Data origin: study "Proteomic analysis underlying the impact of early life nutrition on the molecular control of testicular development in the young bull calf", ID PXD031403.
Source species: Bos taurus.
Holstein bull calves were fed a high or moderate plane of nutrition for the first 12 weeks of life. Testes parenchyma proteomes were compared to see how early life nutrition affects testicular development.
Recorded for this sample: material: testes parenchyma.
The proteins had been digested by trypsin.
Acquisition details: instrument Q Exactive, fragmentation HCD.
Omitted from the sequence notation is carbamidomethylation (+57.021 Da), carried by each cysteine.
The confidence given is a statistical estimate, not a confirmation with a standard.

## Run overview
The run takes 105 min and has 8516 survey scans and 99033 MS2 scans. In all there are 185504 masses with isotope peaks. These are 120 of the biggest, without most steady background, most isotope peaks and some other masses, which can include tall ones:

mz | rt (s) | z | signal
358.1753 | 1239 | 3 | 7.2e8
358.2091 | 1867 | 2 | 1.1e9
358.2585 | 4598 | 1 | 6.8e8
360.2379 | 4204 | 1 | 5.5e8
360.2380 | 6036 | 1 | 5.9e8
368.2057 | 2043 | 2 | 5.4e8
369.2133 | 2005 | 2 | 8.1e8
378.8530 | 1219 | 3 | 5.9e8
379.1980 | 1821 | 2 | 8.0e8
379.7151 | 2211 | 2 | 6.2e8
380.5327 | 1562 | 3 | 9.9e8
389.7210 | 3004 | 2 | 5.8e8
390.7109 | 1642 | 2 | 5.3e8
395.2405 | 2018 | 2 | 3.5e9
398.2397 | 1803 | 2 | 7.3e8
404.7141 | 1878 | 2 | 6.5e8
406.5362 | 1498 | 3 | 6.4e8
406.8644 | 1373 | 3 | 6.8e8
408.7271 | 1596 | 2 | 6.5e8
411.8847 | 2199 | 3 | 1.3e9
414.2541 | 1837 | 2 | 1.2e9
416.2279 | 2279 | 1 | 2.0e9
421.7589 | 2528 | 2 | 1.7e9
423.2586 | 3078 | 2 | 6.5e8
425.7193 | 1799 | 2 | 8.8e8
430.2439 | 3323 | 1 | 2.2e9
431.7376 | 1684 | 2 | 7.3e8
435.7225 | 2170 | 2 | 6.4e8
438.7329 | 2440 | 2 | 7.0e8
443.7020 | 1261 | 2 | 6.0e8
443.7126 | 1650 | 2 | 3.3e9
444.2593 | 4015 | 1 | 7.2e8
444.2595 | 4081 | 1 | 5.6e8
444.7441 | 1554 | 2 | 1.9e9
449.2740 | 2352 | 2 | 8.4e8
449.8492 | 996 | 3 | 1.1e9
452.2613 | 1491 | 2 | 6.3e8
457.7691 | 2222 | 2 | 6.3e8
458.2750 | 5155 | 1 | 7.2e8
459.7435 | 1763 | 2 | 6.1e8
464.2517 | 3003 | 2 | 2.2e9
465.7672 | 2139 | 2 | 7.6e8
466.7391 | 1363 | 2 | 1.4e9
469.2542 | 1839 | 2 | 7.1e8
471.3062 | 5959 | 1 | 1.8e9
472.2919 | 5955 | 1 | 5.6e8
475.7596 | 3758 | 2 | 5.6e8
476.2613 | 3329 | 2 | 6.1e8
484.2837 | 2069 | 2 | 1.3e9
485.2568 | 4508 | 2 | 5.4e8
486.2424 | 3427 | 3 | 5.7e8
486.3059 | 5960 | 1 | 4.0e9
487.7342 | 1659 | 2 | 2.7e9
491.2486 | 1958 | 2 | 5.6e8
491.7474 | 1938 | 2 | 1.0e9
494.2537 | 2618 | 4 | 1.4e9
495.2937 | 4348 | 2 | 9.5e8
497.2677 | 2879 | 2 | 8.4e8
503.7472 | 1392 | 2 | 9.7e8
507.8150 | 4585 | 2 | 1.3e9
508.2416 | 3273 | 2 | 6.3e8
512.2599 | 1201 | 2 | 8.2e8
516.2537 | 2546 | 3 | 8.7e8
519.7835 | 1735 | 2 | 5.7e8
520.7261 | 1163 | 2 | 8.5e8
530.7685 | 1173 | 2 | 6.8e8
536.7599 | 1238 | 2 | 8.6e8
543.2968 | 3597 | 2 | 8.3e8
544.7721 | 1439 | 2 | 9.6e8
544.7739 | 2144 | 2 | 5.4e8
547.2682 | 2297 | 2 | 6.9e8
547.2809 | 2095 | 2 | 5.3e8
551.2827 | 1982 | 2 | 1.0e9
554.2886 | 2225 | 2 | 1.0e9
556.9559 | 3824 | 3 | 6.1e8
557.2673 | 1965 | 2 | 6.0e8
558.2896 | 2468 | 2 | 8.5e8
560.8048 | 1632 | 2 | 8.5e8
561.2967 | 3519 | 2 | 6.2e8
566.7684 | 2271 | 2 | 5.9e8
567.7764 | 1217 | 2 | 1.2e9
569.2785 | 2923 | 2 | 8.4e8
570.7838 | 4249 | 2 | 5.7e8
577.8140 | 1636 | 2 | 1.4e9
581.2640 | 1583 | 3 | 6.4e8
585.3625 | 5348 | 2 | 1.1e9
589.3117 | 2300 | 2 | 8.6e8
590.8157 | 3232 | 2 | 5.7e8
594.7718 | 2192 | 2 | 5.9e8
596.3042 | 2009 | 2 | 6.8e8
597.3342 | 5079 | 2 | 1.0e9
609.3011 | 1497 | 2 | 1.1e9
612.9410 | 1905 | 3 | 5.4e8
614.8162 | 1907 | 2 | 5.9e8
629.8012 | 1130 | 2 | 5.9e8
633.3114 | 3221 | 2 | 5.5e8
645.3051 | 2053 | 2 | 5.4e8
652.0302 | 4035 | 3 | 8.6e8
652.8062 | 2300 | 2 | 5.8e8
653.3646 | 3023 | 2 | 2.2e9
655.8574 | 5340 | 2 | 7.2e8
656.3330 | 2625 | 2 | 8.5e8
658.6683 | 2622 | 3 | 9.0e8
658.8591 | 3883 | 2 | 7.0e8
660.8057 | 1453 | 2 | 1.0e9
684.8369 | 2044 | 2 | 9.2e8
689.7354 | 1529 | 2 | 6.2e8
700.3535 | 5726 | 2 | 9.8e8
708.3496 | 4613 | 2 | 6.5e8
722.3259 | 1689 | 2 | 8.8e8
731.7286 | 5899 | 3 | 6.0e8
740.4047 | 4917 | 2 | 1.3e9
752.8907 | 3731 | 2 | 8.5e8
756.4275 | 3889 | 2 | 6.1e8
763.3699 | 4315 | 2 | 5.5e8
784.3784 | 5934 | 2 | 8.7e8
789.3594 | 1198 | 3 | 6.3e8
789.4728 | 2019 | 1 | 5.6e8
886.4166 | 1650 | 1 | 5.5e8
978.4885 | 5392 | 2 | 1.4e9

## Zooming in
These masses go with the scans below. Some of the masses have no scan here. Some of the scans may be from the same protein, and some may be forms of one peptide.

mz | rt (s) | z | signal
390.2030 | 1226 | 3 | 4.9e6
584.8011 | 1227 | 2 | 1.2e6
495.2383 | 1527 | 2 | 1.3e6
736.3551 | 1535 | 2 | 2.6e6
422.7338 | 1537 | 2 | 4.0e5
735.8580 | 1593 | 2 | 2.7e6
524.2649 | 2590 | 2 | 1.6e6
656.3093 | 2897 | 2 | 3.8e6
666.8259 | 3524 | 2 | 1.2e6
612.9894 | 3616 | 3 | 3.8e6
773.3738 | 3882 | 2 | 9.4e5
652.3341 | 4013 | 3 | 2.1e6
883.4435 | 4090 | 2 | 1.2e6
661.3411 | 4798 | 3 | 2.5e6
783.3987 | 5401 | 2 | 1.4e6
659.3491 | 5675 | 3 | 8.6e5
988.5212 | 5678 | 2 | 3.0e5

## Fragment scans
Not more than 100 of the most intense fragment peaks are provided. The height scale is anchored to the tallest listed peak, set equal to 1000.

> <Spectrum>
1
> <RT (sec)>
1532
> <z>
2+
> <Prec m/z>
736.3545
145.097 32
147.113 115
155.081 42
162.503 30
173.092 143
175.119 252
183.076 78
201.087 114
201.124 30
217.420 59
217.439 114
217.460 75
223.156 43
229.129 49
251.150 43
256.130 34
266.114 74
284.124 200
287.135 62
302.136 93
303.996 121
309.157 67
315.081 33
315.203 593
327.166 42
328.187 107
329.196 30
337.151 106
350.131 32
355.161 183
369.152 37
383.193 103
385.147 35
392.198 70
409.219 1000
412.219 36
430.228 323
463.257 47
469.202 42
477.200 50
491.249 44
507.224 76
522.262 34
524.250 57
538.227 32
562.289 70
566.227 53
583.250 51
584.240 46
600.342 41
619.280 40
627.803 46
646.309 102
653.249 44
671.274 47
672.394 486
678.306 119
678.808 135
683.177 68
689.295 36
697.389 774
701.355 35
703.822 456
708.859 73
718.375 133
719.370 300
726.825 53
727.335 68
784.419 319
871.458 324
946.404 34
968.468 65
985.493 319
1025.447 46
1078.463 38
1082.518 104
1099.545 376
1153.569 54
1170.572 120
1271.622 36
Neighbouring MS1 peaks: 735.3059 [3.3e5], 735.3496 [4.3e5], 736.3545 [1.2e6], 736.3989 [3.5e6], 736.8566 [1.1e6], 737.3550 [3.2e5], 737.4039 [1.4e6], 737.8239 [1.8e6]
Peptide matches:
- EATANNSSPGIDPAK, probability 0.99
Protein: MAP7 domain containing 1 (MAP7D1, A0A3Q1LNR7)
Peak assignments:
| m/z | ion |
|---|---|
| 147.113 | y1 |
| 155.081 | PG internal |
| 173.092 | a2 |
| 183.076 | b2-18 |
| 201.087 | b2 |
| 201.124 | y2-17 |
| 284.124 | b3-18 |
| 287.135 | TAN internal |
| 302.136 | b3 |
| 315.203 | y3 |
| 355.161 | b4-18 |
| 383.193 | PGID internal |
| 412.219 | y4-18 |
| 430.228 | y4 |
| 469.202 | b5-18 |
| 583.250 | b6-18 |
| 584.240 | b6-17 |
| 600.342 | y6 |
| 627.803 | y13-17^2 |
| 671.274 | b7-17 |
| 697.389 | y7 |
| 784.419 | y8 |
| 871.458 | y9 |
| 968.468 | y10-17 |
| 985.493 | y10 |
| 1025.447 | b11-17 |
| 1082.518 | y11-17 |
| 1099.545 | y11 |
| 1170.572 | y12 |
| 1271.622 | y13 |

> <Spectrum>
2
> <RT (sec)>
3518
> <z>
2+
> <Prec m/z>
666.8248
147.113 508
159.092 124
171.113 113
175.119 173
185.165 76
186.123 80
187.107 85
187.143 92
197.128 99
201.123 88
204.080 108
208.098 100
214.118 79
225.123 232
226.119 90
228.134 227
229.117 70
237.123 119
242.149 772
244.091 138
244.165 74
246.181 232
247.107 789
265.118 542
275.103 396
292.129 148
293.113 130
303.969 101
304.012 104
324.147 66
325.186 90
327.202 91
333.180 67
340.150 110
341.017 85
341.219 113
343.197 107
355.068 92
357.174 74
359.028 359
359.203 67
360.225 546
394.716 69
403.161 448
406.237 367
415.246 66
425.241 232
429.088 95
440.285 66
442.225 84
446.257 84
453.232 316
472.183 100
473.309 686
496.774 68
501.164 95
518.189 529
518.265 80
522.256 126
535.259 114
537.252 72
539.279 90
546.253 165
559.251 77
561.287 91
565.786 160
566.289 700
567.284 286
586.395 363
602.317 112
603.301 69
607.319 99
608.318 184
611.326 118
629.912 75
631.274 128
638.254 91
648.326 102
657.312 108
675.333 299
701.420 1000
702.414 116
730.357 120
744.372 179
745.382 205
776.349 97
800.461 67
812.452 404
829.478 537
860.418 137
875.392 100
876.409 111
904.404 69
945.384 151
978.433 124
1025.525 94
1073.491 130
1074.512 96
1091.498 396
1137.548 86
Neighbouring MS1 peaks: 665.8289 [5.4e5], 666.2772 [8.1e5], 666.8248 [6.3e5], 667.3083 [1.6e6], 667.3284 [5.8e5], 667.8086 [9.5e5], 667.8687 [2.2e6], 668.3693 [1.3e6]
Peptide matches: unassigned

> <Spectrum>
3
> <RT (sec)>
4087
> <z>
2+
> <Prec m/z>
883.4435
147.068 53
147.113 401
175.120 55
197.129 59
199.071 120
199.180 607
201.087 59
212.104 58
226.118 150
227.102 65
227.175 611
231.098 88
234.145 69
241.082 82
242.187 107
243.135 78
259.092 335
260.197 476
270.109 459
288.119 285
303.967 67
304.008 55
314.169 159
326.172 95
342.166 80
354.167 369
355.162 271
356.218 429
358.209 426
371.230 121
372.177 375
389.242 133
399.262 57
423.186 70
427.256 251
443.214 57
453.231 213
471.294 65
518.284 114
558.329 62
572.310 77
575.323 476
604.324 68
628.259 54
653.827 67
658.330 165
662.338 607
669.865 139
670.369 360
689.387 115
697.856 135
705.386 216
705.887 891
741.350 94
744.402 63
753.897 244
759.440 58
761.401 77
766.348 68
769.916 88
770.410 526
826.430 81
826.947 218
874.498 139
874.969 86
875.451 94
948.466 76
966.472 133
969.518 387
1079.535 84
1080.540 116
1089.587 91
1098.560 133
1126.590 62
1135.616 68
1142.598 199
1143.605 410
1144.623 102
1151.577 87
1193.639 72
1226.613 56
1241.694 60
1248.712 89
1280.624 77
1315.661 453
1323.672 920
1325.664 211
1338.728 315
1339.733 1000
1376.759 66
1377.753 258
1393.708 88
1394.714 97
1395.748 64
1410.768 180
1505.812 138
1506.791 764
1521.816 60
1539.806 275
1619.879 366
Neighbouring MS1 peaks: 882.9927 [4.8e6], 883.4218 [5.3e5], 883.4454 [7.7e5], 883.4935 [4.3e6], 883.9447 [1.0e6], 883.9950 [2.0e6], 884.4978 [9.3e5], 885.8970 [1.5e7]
Peptide matches:
- EELAPQEPQWSLPNK, probability 0.99
Protein: MAP7 domain containing 1 (MAP7D1, A0A3Q1LNR7)
Peak assignments:
| m/z | ion |
|---|---|
| 147.113 | y1 |
| 231.098 | a2 |
| 241.082 | b2-18 |
| 259.092 | b2 |
| 314.169 | ELA internal |
| 354.167 | b3-18 |
| 355.162 | PQE internal |
| 358.209 | y3 |
| 372.177 | b3 |
| 443.214 | b4 |
| 471.294 | y4 |
| 558.329 | y5 |
| 653.827 | y11-17^2 |
| 662.338 | y11^2 |
| 697.856 | y12^2 |
| 744.402 | y6 |
| 766.348 | PQEPQW internal |
| 969.518 | y8 |
| 1080.540 | y9-18 |
| 1098.560 | y9 |
| 1226.613 | y10 |
| 1323.672 | y11 |
| 1394.714 | y12 |
Likely co-fragmented peptide: IIEAPVPEREIEEIK, 2+, precursor 882.99. Ions: b2 227.175, y2 260.197, b3 356.218, y3 389.242, b4 427.256, y4 518.284, y11 1338.728

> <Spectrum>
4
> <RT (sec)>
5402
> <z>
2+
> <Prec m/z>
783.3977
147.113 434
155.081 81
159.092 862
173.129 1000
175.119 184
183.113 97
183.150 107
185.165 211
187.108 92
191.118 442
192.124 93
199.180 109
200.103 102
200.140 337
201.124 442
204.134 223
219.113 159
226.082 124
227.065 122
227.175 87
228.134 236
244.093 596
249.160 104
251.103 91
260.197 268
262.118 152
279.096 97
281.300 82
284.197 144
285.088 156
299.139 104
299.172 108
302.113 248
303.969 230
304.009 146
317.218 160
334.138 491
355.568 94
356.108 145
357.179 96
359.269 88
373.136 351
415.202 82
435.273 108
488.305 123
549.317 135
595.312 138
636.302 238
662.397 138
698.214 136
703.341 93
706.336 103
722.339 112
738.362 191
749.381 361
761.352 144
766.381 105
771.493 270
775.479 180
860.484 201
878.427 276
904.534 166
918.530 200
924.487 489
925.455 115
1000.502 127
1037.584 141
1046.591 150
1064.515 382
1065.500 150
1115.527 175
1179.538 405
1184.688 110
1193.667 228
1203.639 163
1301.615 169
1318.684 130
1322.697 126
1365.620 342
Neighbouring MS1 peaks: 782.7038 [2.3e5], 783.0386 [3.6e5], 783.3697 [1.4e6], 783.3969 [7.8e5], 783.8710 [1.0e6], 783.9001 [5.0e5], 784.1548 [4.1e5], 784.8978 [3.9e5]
Peptide matches:
- DQEFQM(ox)GLLEVIK, probability 0.99
Protein: Guanylate binding protein family member 6 (LOC513659, F1N1I1)
Peak assignments:
| m/z | ion |
|---|---|
| 147.113 | y1 |
| 226.082 | b2-18 |
| 227.065 | b2-17 |
| 244.093 | b2 |
| 260.197 | y2 |
| 356.108 | b3-17 |
| 359.269 | y3 |
| 373.136 | b3 |
| 488.305 | y4 |
| 771.493 | y7 |
| 918.530 | y8 |
| 1046.591 | y9 |
| 1193.667 | y10 |
| 1322.697 | y11 |

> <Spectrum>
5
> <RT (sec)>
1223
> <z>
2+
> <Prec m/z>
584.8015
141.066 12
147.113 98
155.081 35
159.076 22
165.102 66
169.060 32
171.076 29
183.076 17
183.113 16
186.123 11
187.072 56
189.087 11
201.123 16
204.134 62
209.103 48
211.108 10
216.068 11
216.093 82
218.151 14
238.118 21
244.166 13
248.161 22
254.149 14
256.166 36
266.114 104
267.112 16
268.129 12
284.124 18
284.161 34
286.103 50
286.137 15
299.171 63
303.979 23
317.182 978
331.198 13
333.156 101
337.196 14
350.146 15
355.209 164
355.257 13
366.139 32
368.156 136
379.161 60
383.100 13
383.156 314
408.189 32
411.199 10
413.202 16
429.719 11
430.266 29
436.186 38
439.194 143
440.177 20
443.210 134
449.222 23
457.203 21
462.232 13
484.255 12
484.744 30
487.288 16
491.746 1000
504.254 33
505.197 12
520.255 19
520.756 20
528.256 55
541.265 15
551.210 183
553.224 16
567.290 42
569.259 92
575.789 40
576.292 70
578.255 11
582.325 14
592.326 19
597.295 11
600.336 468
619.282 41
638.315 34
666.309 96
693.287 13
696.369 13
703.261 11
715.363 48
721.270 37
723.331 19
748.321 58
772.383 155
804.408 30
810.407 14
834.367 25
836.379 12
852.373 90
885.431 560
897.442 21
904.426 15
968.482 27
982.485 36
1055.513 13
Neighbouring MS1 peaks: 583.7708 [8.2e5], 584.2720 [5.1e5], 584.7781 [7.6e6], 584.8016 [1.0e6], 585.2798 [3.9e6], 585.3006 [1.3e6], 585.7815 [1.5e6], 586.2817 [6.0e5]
Peptide matches:
- LSASNVEHSPK, probability 0.90
Protein: MAP7 domain containing 1 (MAP7D1, A0A3Q1LNR7)
Peak assignments:
| m/z | ion |
|---|---|
| 147.113 | y1 |
| 183.113 | b2-18 |
| 201.123 | b2 |
| 244.166 | y2 |
| 254.149 | b3-18 |
| 331.198 | y3 |
| 411.199 | b8-17^2 |
| 449.222 | y8^2 |
| 484.744 | y9^2 |
| 528.256 | y10^2 |
| 575.789 | p-18^2 |
| 576.292 | p-17^2 |
| 597.295 | y5 |
| 696.369 | y6 |
| 810.407 | y7 |
| 897.442 | y8 |
| 968.482 | y9 |
| 1055.513 | y10 |

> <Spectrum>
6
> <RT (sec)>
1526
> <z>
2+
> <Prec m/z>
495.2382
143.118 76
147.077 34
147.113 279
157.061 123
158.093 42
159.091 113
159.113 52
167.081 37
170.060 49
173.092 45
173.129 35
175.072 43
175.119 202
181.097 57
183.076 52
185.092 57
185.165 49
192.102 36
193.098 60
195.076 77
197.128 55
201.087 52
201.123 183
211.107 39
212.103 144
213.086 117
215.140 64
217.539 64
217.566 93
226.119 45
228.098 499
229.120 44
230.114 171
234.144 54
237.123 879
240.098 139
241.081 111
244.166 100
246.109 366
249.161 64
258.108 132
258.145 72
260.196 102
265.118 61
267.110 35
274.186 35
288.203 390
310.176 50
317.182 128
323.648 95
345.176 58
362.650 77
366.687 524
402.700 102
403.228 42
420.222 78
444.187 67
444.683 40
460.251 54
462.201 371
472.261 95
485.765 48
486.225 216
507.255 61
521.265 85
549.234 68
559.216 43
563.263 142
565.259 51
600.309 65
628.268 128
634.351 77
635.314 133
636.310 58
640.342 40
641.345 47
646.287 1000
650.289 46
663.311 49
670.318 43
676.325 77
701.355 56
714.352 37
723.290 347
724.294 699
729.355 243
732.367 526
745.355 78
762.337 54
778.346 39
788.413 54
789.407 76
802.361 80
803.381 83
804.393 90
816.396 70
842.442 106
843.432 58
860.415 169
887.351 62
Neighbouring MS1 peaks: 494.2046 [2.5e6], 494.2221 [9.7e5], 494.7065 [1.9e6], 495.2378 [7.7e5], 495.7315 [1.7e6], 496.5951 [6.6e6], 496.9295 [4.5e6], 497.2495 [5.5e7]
Peptide matches:
- QEPGASWSK, probability 0.99
Protein: Tether containing UBX domain for GLUT4 (ASPSCR1, A5PK76)
Peak assignments:
| m/z | ion |
|---|---|
| 147.113 | y1 |
| 159.091 | imm W |
| 226.119 | PGA internal |
| 230.114 | a2 |
| 234.144 | y2 |
| 240.098 | b2-18 |
| 241.081 | b2-17 |
| 258.108 | b2 |
| 366.687 | y7^2 |
| 420.222 | y3 |
| 507.255 | y4 |
| 635.314 | y6 |
| 714.352 | y7-18 |
| 732.367 | y7 |

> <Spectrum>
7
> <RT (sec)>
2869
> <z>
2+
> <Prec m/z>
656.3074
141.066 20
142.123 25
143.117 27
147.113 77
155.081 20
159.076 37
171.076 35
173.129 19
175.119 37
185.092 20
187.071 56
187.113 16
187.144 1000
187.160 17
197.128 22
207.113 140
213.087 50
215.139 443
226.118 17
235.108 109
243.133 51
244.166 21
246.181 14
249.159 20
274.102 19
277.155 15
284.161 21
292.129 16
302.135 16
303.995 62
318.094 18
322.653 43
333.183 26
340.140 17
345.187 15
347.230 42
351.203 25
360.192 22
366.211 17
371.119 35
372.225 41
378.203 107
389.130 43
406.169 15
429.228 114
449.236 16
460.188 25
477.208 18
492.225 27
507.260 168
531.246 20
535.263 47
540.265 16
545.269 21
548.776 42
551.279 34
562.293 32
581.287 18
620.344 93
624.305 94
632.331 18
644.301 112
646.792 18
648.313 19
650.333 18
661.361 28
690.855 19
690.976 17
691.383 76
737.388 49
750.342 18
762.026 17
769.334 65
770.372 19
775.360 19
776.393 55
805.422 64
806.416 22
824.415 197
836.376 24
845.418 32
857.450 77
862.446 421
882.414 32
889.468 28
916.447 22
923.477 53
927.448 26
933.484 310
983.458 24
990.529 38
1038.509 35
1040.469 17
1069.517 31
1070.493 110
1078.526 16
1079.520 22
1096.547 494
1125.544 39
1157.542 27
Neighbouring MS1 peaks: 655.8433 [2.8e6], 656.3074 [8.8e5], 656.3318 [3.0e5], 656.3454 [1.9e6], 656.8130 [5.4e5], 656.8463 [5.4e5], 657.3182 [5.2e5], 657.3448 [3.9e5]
Peptide matches:
- ADSDVSSVAEGFK, probability 0.40
Peak assignments:
| m/z | ion |
|---|---|
| 147.113 | y1 |
| 159.076 | a2 |
| 187.071 | b2 |
| 274.102 | b3 |
| 277.155 | y2-17 |
| 351.203 | y3 |
| 360.192 | y7-18^2 |
| 371.119 | b4-18 |
| 389.130 | b4 |
| 551.279 | y5 |
| 737.388 | y7 |
| 824.415 | y8 |
| 923.477 | y9 |
| 1038.509 | y10 |
| 1125.544 | y11 |

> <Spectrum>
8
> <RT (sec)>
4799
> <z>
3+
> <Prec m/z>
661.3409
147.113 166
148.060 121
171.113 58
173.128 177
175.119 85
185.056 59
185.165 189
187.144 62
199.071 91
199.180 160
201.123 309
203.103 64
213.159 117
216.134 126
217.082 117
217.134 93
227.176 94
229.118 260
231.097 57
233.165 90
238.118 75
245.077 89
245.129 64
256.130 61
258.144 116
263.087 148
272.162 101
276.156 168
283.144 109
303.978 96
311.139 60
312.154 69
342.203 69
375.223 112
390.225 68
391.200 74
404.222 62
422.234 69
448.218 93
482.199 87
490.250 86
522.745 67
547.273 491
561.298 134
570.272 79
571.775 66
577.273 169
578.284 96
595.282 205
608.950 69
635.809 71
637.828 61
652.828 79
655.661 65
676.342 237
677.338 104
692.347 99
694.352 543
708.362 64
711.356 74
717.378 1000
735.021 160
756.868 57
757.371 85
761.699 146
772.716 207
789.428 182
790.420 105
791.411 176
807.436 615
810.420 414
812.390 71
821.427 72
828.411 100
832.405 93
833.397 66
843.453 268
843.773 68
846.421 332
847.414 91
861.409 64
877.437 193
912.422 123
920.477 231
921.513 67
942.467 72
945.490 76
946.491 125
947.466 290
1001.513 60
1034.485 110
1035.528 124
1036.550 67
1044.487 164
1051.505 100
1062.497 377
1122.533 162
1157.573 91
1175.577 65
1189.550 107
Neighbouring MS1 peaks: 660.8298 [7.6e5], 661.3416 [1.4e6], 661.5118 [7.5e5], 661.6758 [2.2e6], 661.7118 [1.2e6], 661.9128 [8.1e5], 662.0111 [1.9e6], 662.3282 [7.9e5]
Peptide matches:
- ENHTLVLLDTEGLGDVEK, probability 0.99
Protein: Guanylate binding protein family member 6 (LOC513659, F1N1I1)
Peak assignments:
| m/z | ion |
|---|---|
| 147.113 | y1 |
| 171.113 | GL internal |
| 185.165 | LV-28 internal |
| 199.071 | DT-18 internal |
| 199.180 | LL-28 internal |
| 201.123 | LD-28 internal |
| 203.103 | TE-28 internal |
| 213.159 | LV internal |
| 217.082 | DT internal |
| 227.176 | LL internal |
| 229.118 | LD internal |
| 231.097 | TE internal |
| 258.144 | y2-18 |
| 276.156 | y2 |
| 342.203 | LLD internal |
| 375.223 | y3 |
| 404.222 | b7^2 |
| 482.199 | b4 |
| 490.250 | y4 |
| 522.745 | y10-18^2 |
| 547.273 | y5 |
| 577.273 | b5-18 |
| 595.282 | b5 |
| 652.828 | b12-18^2 |
| 655.661 | p-17^3 |
| 676.342 | b6-18 |
| 694.352 | b6 |
| 717.378 | y7 |
| 789.428 | b7-18 |
| 807.436 | b7 |
| 828.411 | y8-18 |
| 846.421 | y8 |
| 947.466 | y9 |
| 1044.487 | y10-18 |
| 1062.497 | y10 |
| 1157.573 | y11-18 |
| 1175.577 | y11 |

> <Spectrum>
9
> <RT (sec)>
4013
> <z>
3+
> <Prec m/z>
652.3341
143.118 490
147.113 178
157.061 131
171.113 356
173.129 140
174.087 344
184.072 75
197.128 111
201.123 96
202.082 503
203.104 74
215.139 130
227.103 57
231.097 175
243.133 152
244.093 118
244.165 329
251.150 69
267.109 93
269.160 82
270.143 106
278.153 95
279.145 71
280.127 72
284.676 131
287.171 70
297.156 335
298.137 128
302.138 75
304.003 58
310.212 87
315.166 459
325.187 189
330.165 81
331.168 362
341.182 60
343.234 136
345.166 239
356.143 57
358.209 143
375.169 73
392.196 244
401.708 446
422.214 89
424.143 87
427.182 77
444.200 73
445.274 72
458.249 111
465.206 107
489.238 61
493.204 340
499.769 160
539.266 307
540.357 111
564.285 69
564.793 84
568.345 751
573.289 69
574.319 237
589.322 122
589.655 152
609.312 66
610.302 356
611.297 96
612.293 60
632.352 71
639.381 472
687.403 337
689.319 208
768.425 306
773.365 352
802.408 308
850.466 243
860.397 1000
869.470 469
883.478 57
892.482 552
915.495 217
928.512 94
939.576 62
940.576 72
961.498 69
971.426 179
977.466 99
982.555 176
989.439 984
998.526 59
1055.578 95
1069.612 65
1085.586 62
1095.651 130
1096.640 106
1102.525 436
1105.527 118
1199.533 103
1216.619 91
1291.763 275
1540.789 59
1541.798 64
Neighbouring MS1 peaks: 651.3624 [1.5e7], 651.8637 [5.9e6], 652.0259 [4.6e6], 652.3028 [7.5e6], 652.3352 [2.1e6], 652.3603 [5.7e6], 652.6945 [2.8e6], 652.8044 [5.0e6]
Peptide matches:
- LNGHPITEDQYLENALK, probability 0.90
Protein: Guanylate binding protein family member 6 (LOC513659, F1N1I1)
Peak assignments:
| m/z | ion |
|---|---|
| 147.113 | y1 |
| 422.214 | b4 |
| 445.274 | y4 |
| 489.238 | b9^2 |
| 574.319 | y5 |
| 632.352 | b6 |
| 687.403 | y6 |
| 850.466 | y7 |
| 961.498 | y8-17 |
| 977.466 | b9 |
| 1105.527 | b10 |
Likely co-fragmented peptide: NSLESYAFNMK, 2+, precursor 652.30. Ions: b2 202.082, y2 278.153, b3 315.166, y3 392.196, y4 539.266, y5 610.302, y6 773.365, y7 860.397, y8 989.439, y9 1102.525

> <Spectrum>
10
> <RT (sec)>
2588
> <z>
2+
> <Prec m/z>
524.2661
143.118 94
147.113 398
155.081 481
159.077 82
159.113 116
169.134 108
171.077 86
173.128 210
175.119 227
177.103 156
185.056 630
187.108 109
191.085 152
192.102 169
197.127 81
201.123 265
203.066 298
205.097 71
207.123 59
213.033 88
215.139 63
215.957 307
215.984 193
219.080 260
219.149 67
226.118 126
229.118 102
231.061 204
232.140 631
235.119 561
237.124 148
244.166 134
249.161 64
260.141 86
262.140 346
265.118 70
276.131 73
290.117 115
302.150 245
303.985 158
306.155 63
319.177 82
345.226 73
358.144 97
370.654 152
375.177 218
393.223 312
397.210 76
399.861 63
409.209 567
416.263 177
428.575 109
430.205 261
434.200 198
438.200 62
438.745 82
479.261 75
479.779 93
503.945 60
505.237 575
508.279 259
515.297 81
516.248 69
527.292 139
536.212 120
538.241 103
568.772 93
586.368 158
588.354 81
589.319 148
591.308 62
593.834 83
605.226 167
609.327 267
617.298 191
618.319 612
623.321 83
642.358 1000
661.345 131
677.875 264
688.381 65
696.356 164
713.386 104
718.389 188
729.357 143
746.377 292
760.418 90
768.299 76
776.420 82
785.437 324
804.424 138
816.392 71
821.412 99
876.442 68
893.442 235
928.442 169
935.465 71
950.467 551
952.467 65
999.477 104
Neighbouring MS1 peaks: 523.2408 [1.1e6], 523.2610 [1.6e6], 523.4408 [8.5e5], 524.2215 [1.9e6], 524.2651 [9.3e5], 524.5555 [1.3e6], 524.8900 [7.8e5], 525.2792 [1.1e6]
Peptide matches:
- PGFQLASDGR, probability 0.99
Protein: Fibrillin-1 (FBN1, P98133)
Peak assignments:
| m/z | ion |
|---|---|
| 155.081 | b2 |
| 175.119 | y1 |
| 232.140 | y2 |
| 302.150 | b3 |
| 430.205 | b4 |
| 434.200 | y4 |
| 505.237 | y5 |
| 618.319 | y6 |
| 729.357 | y7-17 |
| 746.377 | y7 |
| 816.392 | b8 |
| 893.442 | y8 |
| 950.467 | y9 |

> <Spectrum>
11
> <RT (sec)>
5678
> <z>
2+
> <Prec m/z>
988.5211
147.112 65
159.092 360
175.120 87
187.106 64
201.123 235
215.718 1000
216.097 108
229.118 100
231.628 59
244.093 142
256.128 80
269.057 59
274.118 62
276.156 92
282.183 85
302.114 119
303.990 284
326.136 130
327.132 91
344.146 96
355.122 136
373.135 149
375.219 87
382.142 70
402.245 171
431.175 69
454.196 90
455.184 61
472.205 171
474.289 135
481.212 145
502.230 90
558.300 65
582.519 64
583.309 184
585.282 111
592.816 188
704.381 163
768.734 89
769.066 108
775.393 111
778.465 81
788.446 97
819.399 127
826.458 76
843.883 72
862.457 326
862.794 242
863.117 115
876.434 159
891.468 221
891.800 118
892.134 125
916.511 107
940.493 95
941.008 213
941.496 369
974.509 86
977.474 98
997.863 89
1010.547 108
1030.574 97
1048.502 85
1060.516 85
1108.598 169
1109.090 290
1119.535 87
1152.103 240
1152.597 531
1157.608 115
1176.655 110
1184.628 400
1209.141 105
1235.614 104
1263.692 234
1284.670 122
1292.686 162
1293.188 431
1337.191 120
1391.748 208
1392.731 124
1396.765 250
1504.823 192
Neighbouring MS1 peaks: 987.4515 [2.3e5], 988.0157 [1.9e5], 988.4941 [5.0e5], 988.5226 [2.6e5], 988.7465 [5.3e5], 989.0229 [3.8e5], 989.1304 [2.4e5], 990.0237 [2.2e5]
Peptide matches:
- ENEVLQSFLQSQVVVEK, probability 0.99
Protein: Guanylate binding protein family member 6 (LOC513659, F1N1I1)
Peak assignments:
| m/z | ion |
|---|---|
| 147.112 | y1 |
| 216.097 | a2 |
| 244.093 | b2 |
| 276.156 | y2 |
| 355.122 | b3-18 |
| 373.135 | b3 |
| 375.219 | y3 |
| 454.196 | b4-18 |
| 455.184 | b4-17 |
| 472.205 | b4 |
| 474.289 | y4 |
| 585.282 | b5 |
| 788.446 | y7 |
| 916.511 | y8 |
| 1060.516 | b9 |
| 1176.655 | y10 |
| 1263.692 | y11 |
| 1391.748 | y12 |
| 1504.823 | y13 |

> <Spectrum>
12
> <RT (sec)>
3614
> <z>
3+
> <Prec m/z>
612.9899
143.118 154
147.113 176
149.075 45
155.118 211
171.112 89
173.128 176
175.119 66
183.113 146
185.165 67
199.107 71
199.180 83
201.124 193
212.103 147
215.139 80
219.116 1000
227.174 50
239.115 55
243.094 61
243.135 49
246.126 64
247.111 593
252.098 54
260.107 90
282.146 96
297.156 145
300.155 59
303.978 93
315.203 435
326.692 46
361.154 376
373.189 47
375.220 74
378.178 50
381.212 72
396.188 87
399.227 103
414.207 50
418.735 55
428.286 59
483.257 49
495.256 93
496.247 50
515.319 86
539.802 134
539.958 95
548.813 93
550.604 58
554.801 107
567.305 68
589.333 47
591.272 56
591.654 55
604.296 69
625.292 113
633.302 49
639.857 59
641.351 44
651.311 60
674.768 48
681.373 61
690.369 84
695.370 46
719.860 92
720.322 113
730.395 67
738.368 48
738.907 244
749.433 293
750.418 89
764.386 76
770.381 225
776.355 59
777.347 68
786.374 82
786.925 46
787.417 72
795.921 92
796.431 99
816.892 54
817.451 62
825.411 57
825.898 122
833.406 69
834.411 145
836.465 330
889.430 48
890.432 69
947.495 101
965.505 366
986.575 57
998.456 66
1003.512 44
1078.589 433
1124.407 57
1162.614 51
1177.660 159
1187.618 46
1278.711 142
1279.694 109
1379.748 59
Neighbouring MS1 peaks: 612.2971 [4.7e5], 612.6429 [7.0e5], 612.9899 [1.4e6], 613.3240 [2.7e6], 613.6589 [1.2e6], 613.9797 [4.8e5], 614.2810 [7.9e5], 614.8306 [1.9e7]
Peptide matches:
- M(ox)VNPTTVLESPHSLPAK, probability 0.99
Protein: E3 ubiquitin-protein ligase HUWE1 (HUWE1, A0AAA9SGA6)
Peak assignments:
| m/z | ion |
|---|---|
| 147.113 | y1 |
| 171.112 | PT-28 internal |
| 183.113 | b2-64 |
| 199.107 | PT internal |
| 201.124 | y2-17 |
| 212.103 | NP internal |
| 215.139 | LE-28 internal |
| 219.116 | a2 |
| 243.135 | LE internal |
| 247.111 | b2 |
| 282.146 | PTT-18 internal |
| 297.156 | b3-64 |
| 300.155 | PTT internal |
| 315.203 | y3 |
| 326.692 | y6^2 |
| 361.154 | b3 |
| 375.220 | y7^2 |
| 399.227 | PTTV internal |
| 418.735 | y8^2 |
| 428.286 | y4 |
| 483.257 | y9^2 |
| 495.256 | b5-64 |
| 515.319 | y5 |
| 539.802 | y10^2 |
| 589.333 | y11^2 |
| 591.654 | p-64^3 |
| 639.857 | y12^2 |
| 641.351 | PTTVLE internal |
| 681.373 | y13-18^2 |
| 695.370 | b7-64 |
| 730.395 | y14-17^2 |
| 738.907 | y14^2 |
| 749.433 | y7 |
| 786.925 | y15-18^2 |
| 787.417 | y15-17^2 |
| 795.921 | y15^2 |
| 836.465 | y8 |
| 947.495 | y9-18 |
| 965.505 | y9 |
| 1078.589 | y10 |
| 1177.660 | y11 |
| 1278.711 | y12 |
| 1379.748 | y13 |

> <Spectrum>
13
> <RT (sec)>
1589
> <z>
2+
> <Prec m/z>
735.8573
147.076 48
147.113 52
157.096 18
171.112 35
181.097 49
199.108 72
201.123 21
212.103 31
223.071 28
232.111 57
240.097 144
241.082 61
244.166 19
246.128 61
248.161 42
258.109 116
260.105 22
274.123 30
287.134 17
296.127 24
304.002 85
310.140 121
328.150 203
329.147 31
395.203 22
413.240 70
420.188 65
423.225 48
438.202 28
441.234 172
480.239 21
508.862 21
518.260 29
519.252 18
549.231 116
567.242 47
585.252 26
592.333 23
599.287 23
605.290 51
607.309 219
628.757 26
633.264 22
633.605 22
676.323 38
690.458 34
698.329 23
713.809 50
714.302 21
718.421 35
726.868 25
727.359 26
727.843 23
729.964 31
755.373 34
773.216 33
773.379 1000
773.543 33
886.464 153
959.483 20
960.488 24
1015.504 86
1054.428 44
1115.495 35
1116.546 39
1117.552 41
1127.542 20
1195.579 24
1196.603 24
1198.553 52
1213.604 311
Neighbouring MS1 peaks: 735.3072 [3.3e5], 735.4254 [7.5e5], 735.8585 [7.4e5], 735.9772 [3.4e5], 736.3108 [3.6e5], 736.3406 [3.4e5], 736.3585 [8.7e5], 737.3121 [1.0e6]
Peptide matches:
- EQPTEIPASGQGEK, probability 0.99
Protein: MAP7 domain containing 1 (MAP7D1, A0A3Q1LNR7)
Peak assignments:
| m/z | ion |
|---|---|
| 147.113 | y1 |
| 171.112 | PT-28 internal |
| 181.097 | PT-18 internal |
| 199.108 | PT internal |
| 240.097 | b2-18 |
| 241.082 | b2-17 |
| 258.109 | b2 |
| 310.140 | PTE-18 internal |
| 328.150 | PTE internal |
| 438.202 | b4-18 |
| 441.234 | PTEI internal |
| 518.260 | y5 |
| 567.242 | b5-18 |
| 585.252 | b5 |
| 605.290 | y6 |
| 607.309 | y12^2 |
| 676.323 | y7 |
| 698.329 | b6 |
| 755.373 | y8-18 |
| 773.379 | y8 |
| 886.464 | y9 |
| 1015.504 | y10 |
| 1116.546 | y11 |
| 1117.552 | y11 M+1 |
| 1213.604 | y12 |

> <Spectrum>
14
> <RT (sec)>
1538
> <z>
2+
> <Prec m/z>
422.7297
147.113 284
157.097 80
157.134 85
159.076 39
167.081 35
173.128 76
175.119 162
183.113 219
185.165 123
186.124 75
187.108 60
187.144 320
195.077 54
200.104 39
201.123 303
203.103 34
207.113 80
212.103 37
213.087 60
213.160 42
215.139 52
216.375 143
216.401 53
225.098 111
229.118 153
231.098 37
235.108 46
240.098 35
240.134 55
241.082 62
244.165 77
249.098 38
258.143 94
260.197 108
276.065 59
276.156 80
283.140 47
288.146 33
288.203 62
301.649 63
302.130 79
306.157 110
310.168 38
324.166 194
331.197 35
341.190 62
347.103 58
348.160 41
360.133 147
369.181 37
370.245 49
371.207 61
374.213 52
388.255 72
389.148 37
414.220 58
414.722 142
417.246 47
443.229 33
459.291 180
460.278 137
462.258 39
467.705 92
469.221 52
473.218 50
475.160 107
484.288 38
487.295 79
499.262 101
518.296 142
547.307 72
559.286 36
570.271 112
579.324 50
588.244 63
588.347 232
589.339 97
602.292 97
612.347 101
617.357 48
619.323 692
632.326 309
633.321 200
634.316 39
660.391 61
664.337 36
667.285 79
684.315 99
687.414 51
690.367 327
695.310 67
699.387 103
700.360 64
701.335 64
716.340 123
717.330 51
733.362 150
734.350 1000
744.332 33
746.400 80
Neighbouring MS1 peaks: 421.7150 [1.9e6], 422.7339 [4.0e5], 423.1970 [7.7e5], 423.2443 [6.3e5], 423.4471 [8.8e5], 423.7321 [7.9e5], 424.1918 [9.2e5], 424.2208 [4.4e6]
Peptide matches:
- QQEAQLK, probability 0.65
- GQAEALQK, probability 0.10
More than one peptide fits the precursor and some of the fragments.
Protein: Doublesex- and mab-3-related transcription factor C2 (DMRTC2, Q32LE6), if the peptide is right
Peak assignments, assuming the first:
| m/z | ion |
|---|---|
| 147.113 | y1 |
| 240.098 | b2-17 |
| 260.197 | y2 |
| 370.245 | y3-18 |
| 388.255 | y3 |
| 414.220 | p-17^2 |
| 459.291 | y4 |

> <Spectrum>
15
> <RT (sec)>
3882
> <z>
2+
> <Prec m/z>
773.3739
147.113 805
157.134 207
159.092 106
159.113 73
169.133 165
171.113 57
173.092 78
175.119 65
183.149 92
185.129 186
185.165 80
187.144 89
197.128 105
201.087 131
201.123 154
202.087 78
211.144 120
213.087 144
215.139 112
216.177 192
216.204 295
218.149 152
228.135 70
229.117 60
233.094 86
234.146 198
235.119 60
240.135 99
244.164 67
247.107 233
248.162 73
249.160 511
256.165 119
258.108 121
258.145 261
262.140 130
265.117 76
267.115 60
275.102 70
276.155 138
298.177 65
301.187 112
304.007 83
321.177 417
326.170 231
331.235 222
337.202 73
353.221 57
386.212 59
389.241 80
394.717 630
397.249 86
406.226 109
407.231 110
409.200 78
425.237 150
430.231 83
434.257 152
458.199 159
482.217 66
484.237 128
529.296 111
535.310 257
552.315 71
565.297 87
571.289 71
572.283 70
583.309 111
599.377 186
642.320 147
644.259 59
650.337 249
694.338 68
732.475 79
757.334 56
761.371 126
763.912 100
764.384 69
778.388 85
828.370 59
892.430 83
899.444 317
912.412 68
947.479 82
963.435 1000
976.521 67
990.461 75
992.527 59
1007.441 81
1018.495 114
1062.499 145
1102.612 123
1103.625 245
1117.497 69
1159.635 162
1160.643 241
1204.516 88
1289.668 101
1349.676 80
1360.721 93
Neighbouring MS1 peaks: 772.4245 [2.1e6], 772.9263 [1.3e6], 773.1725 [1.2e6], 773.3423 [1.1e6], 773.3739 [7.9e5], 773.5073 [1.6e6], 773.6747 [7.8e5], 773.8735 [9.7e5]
Peptide matches: no reliable match

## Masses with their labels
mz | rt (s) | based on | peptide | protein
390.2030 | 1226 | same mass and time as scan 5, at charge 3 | LSASNVEHSPK | MAP7D1
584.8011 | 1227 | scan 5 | LSASNVEHSPK | MAP7D1
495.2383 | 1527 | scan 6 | QEPGASWSK | ASPSCR1
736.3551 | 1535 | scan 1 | EATANNSSPGIDPAK | MAP7D1
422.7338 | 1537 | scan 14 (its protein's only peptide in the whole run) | QQEAQLK (uncertain) | DMRTC2, if the peptide is right (rests on one peptide)
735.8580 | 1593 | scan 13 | EQPTEIPASGQGEK | MAP7D1
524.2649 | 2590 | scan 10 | PGFQLASDGR | FBN1
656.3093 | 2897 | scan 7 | ADSDVSSVAEGFK (only a guess) | -
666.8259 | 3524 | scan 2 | no label | -
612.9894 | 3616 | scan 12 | M(ox)VNPTTVLESPHSLPAK | HUWE1
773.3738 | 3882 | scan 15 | no label | -
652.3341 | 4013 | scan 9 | LNGHPITEDQYLENALK | Guanylate binding protein family member 6 (F1N1I1)
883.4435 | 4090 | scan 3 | EELAPQEPQWSLPNK | MAP7D1
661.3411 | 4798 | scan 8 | ENHTLVLLDTEGLGDVEK | Guanylate binding protein family member 6 (F1N1I1)
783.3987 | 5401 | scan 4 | DQEFQM(ox)GLLEVIK | Guanylate binding protein family member 6 (F1N1I1)
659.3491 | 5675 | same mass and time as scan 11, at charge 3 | ENEVLQSFLQSQVVVEK | Guanylate binding protein family member 6 (F1N1I1)
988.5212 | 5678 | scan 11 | ENEVLQSFLQSQVVVEK | Guanylate binding protein family member 6 (F1N1I1)

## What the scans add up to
- Scans 1, 3, 5 and 13: 4 peptides of MAP7 domain containing 1 (MAP7D1, A0A3Q1LNR7). These scans cover residues 453-463, 562-575, 831-845 and 857-871 of its 934 residues.
- Scans 4, 8, 9 and 11: 4 peptides of Guanylate binding protein family member 6 (LOC513659, F1N1I1). These scans cover residues 89-106, 189-205, 376-388 and 456-472 of its 628 residues.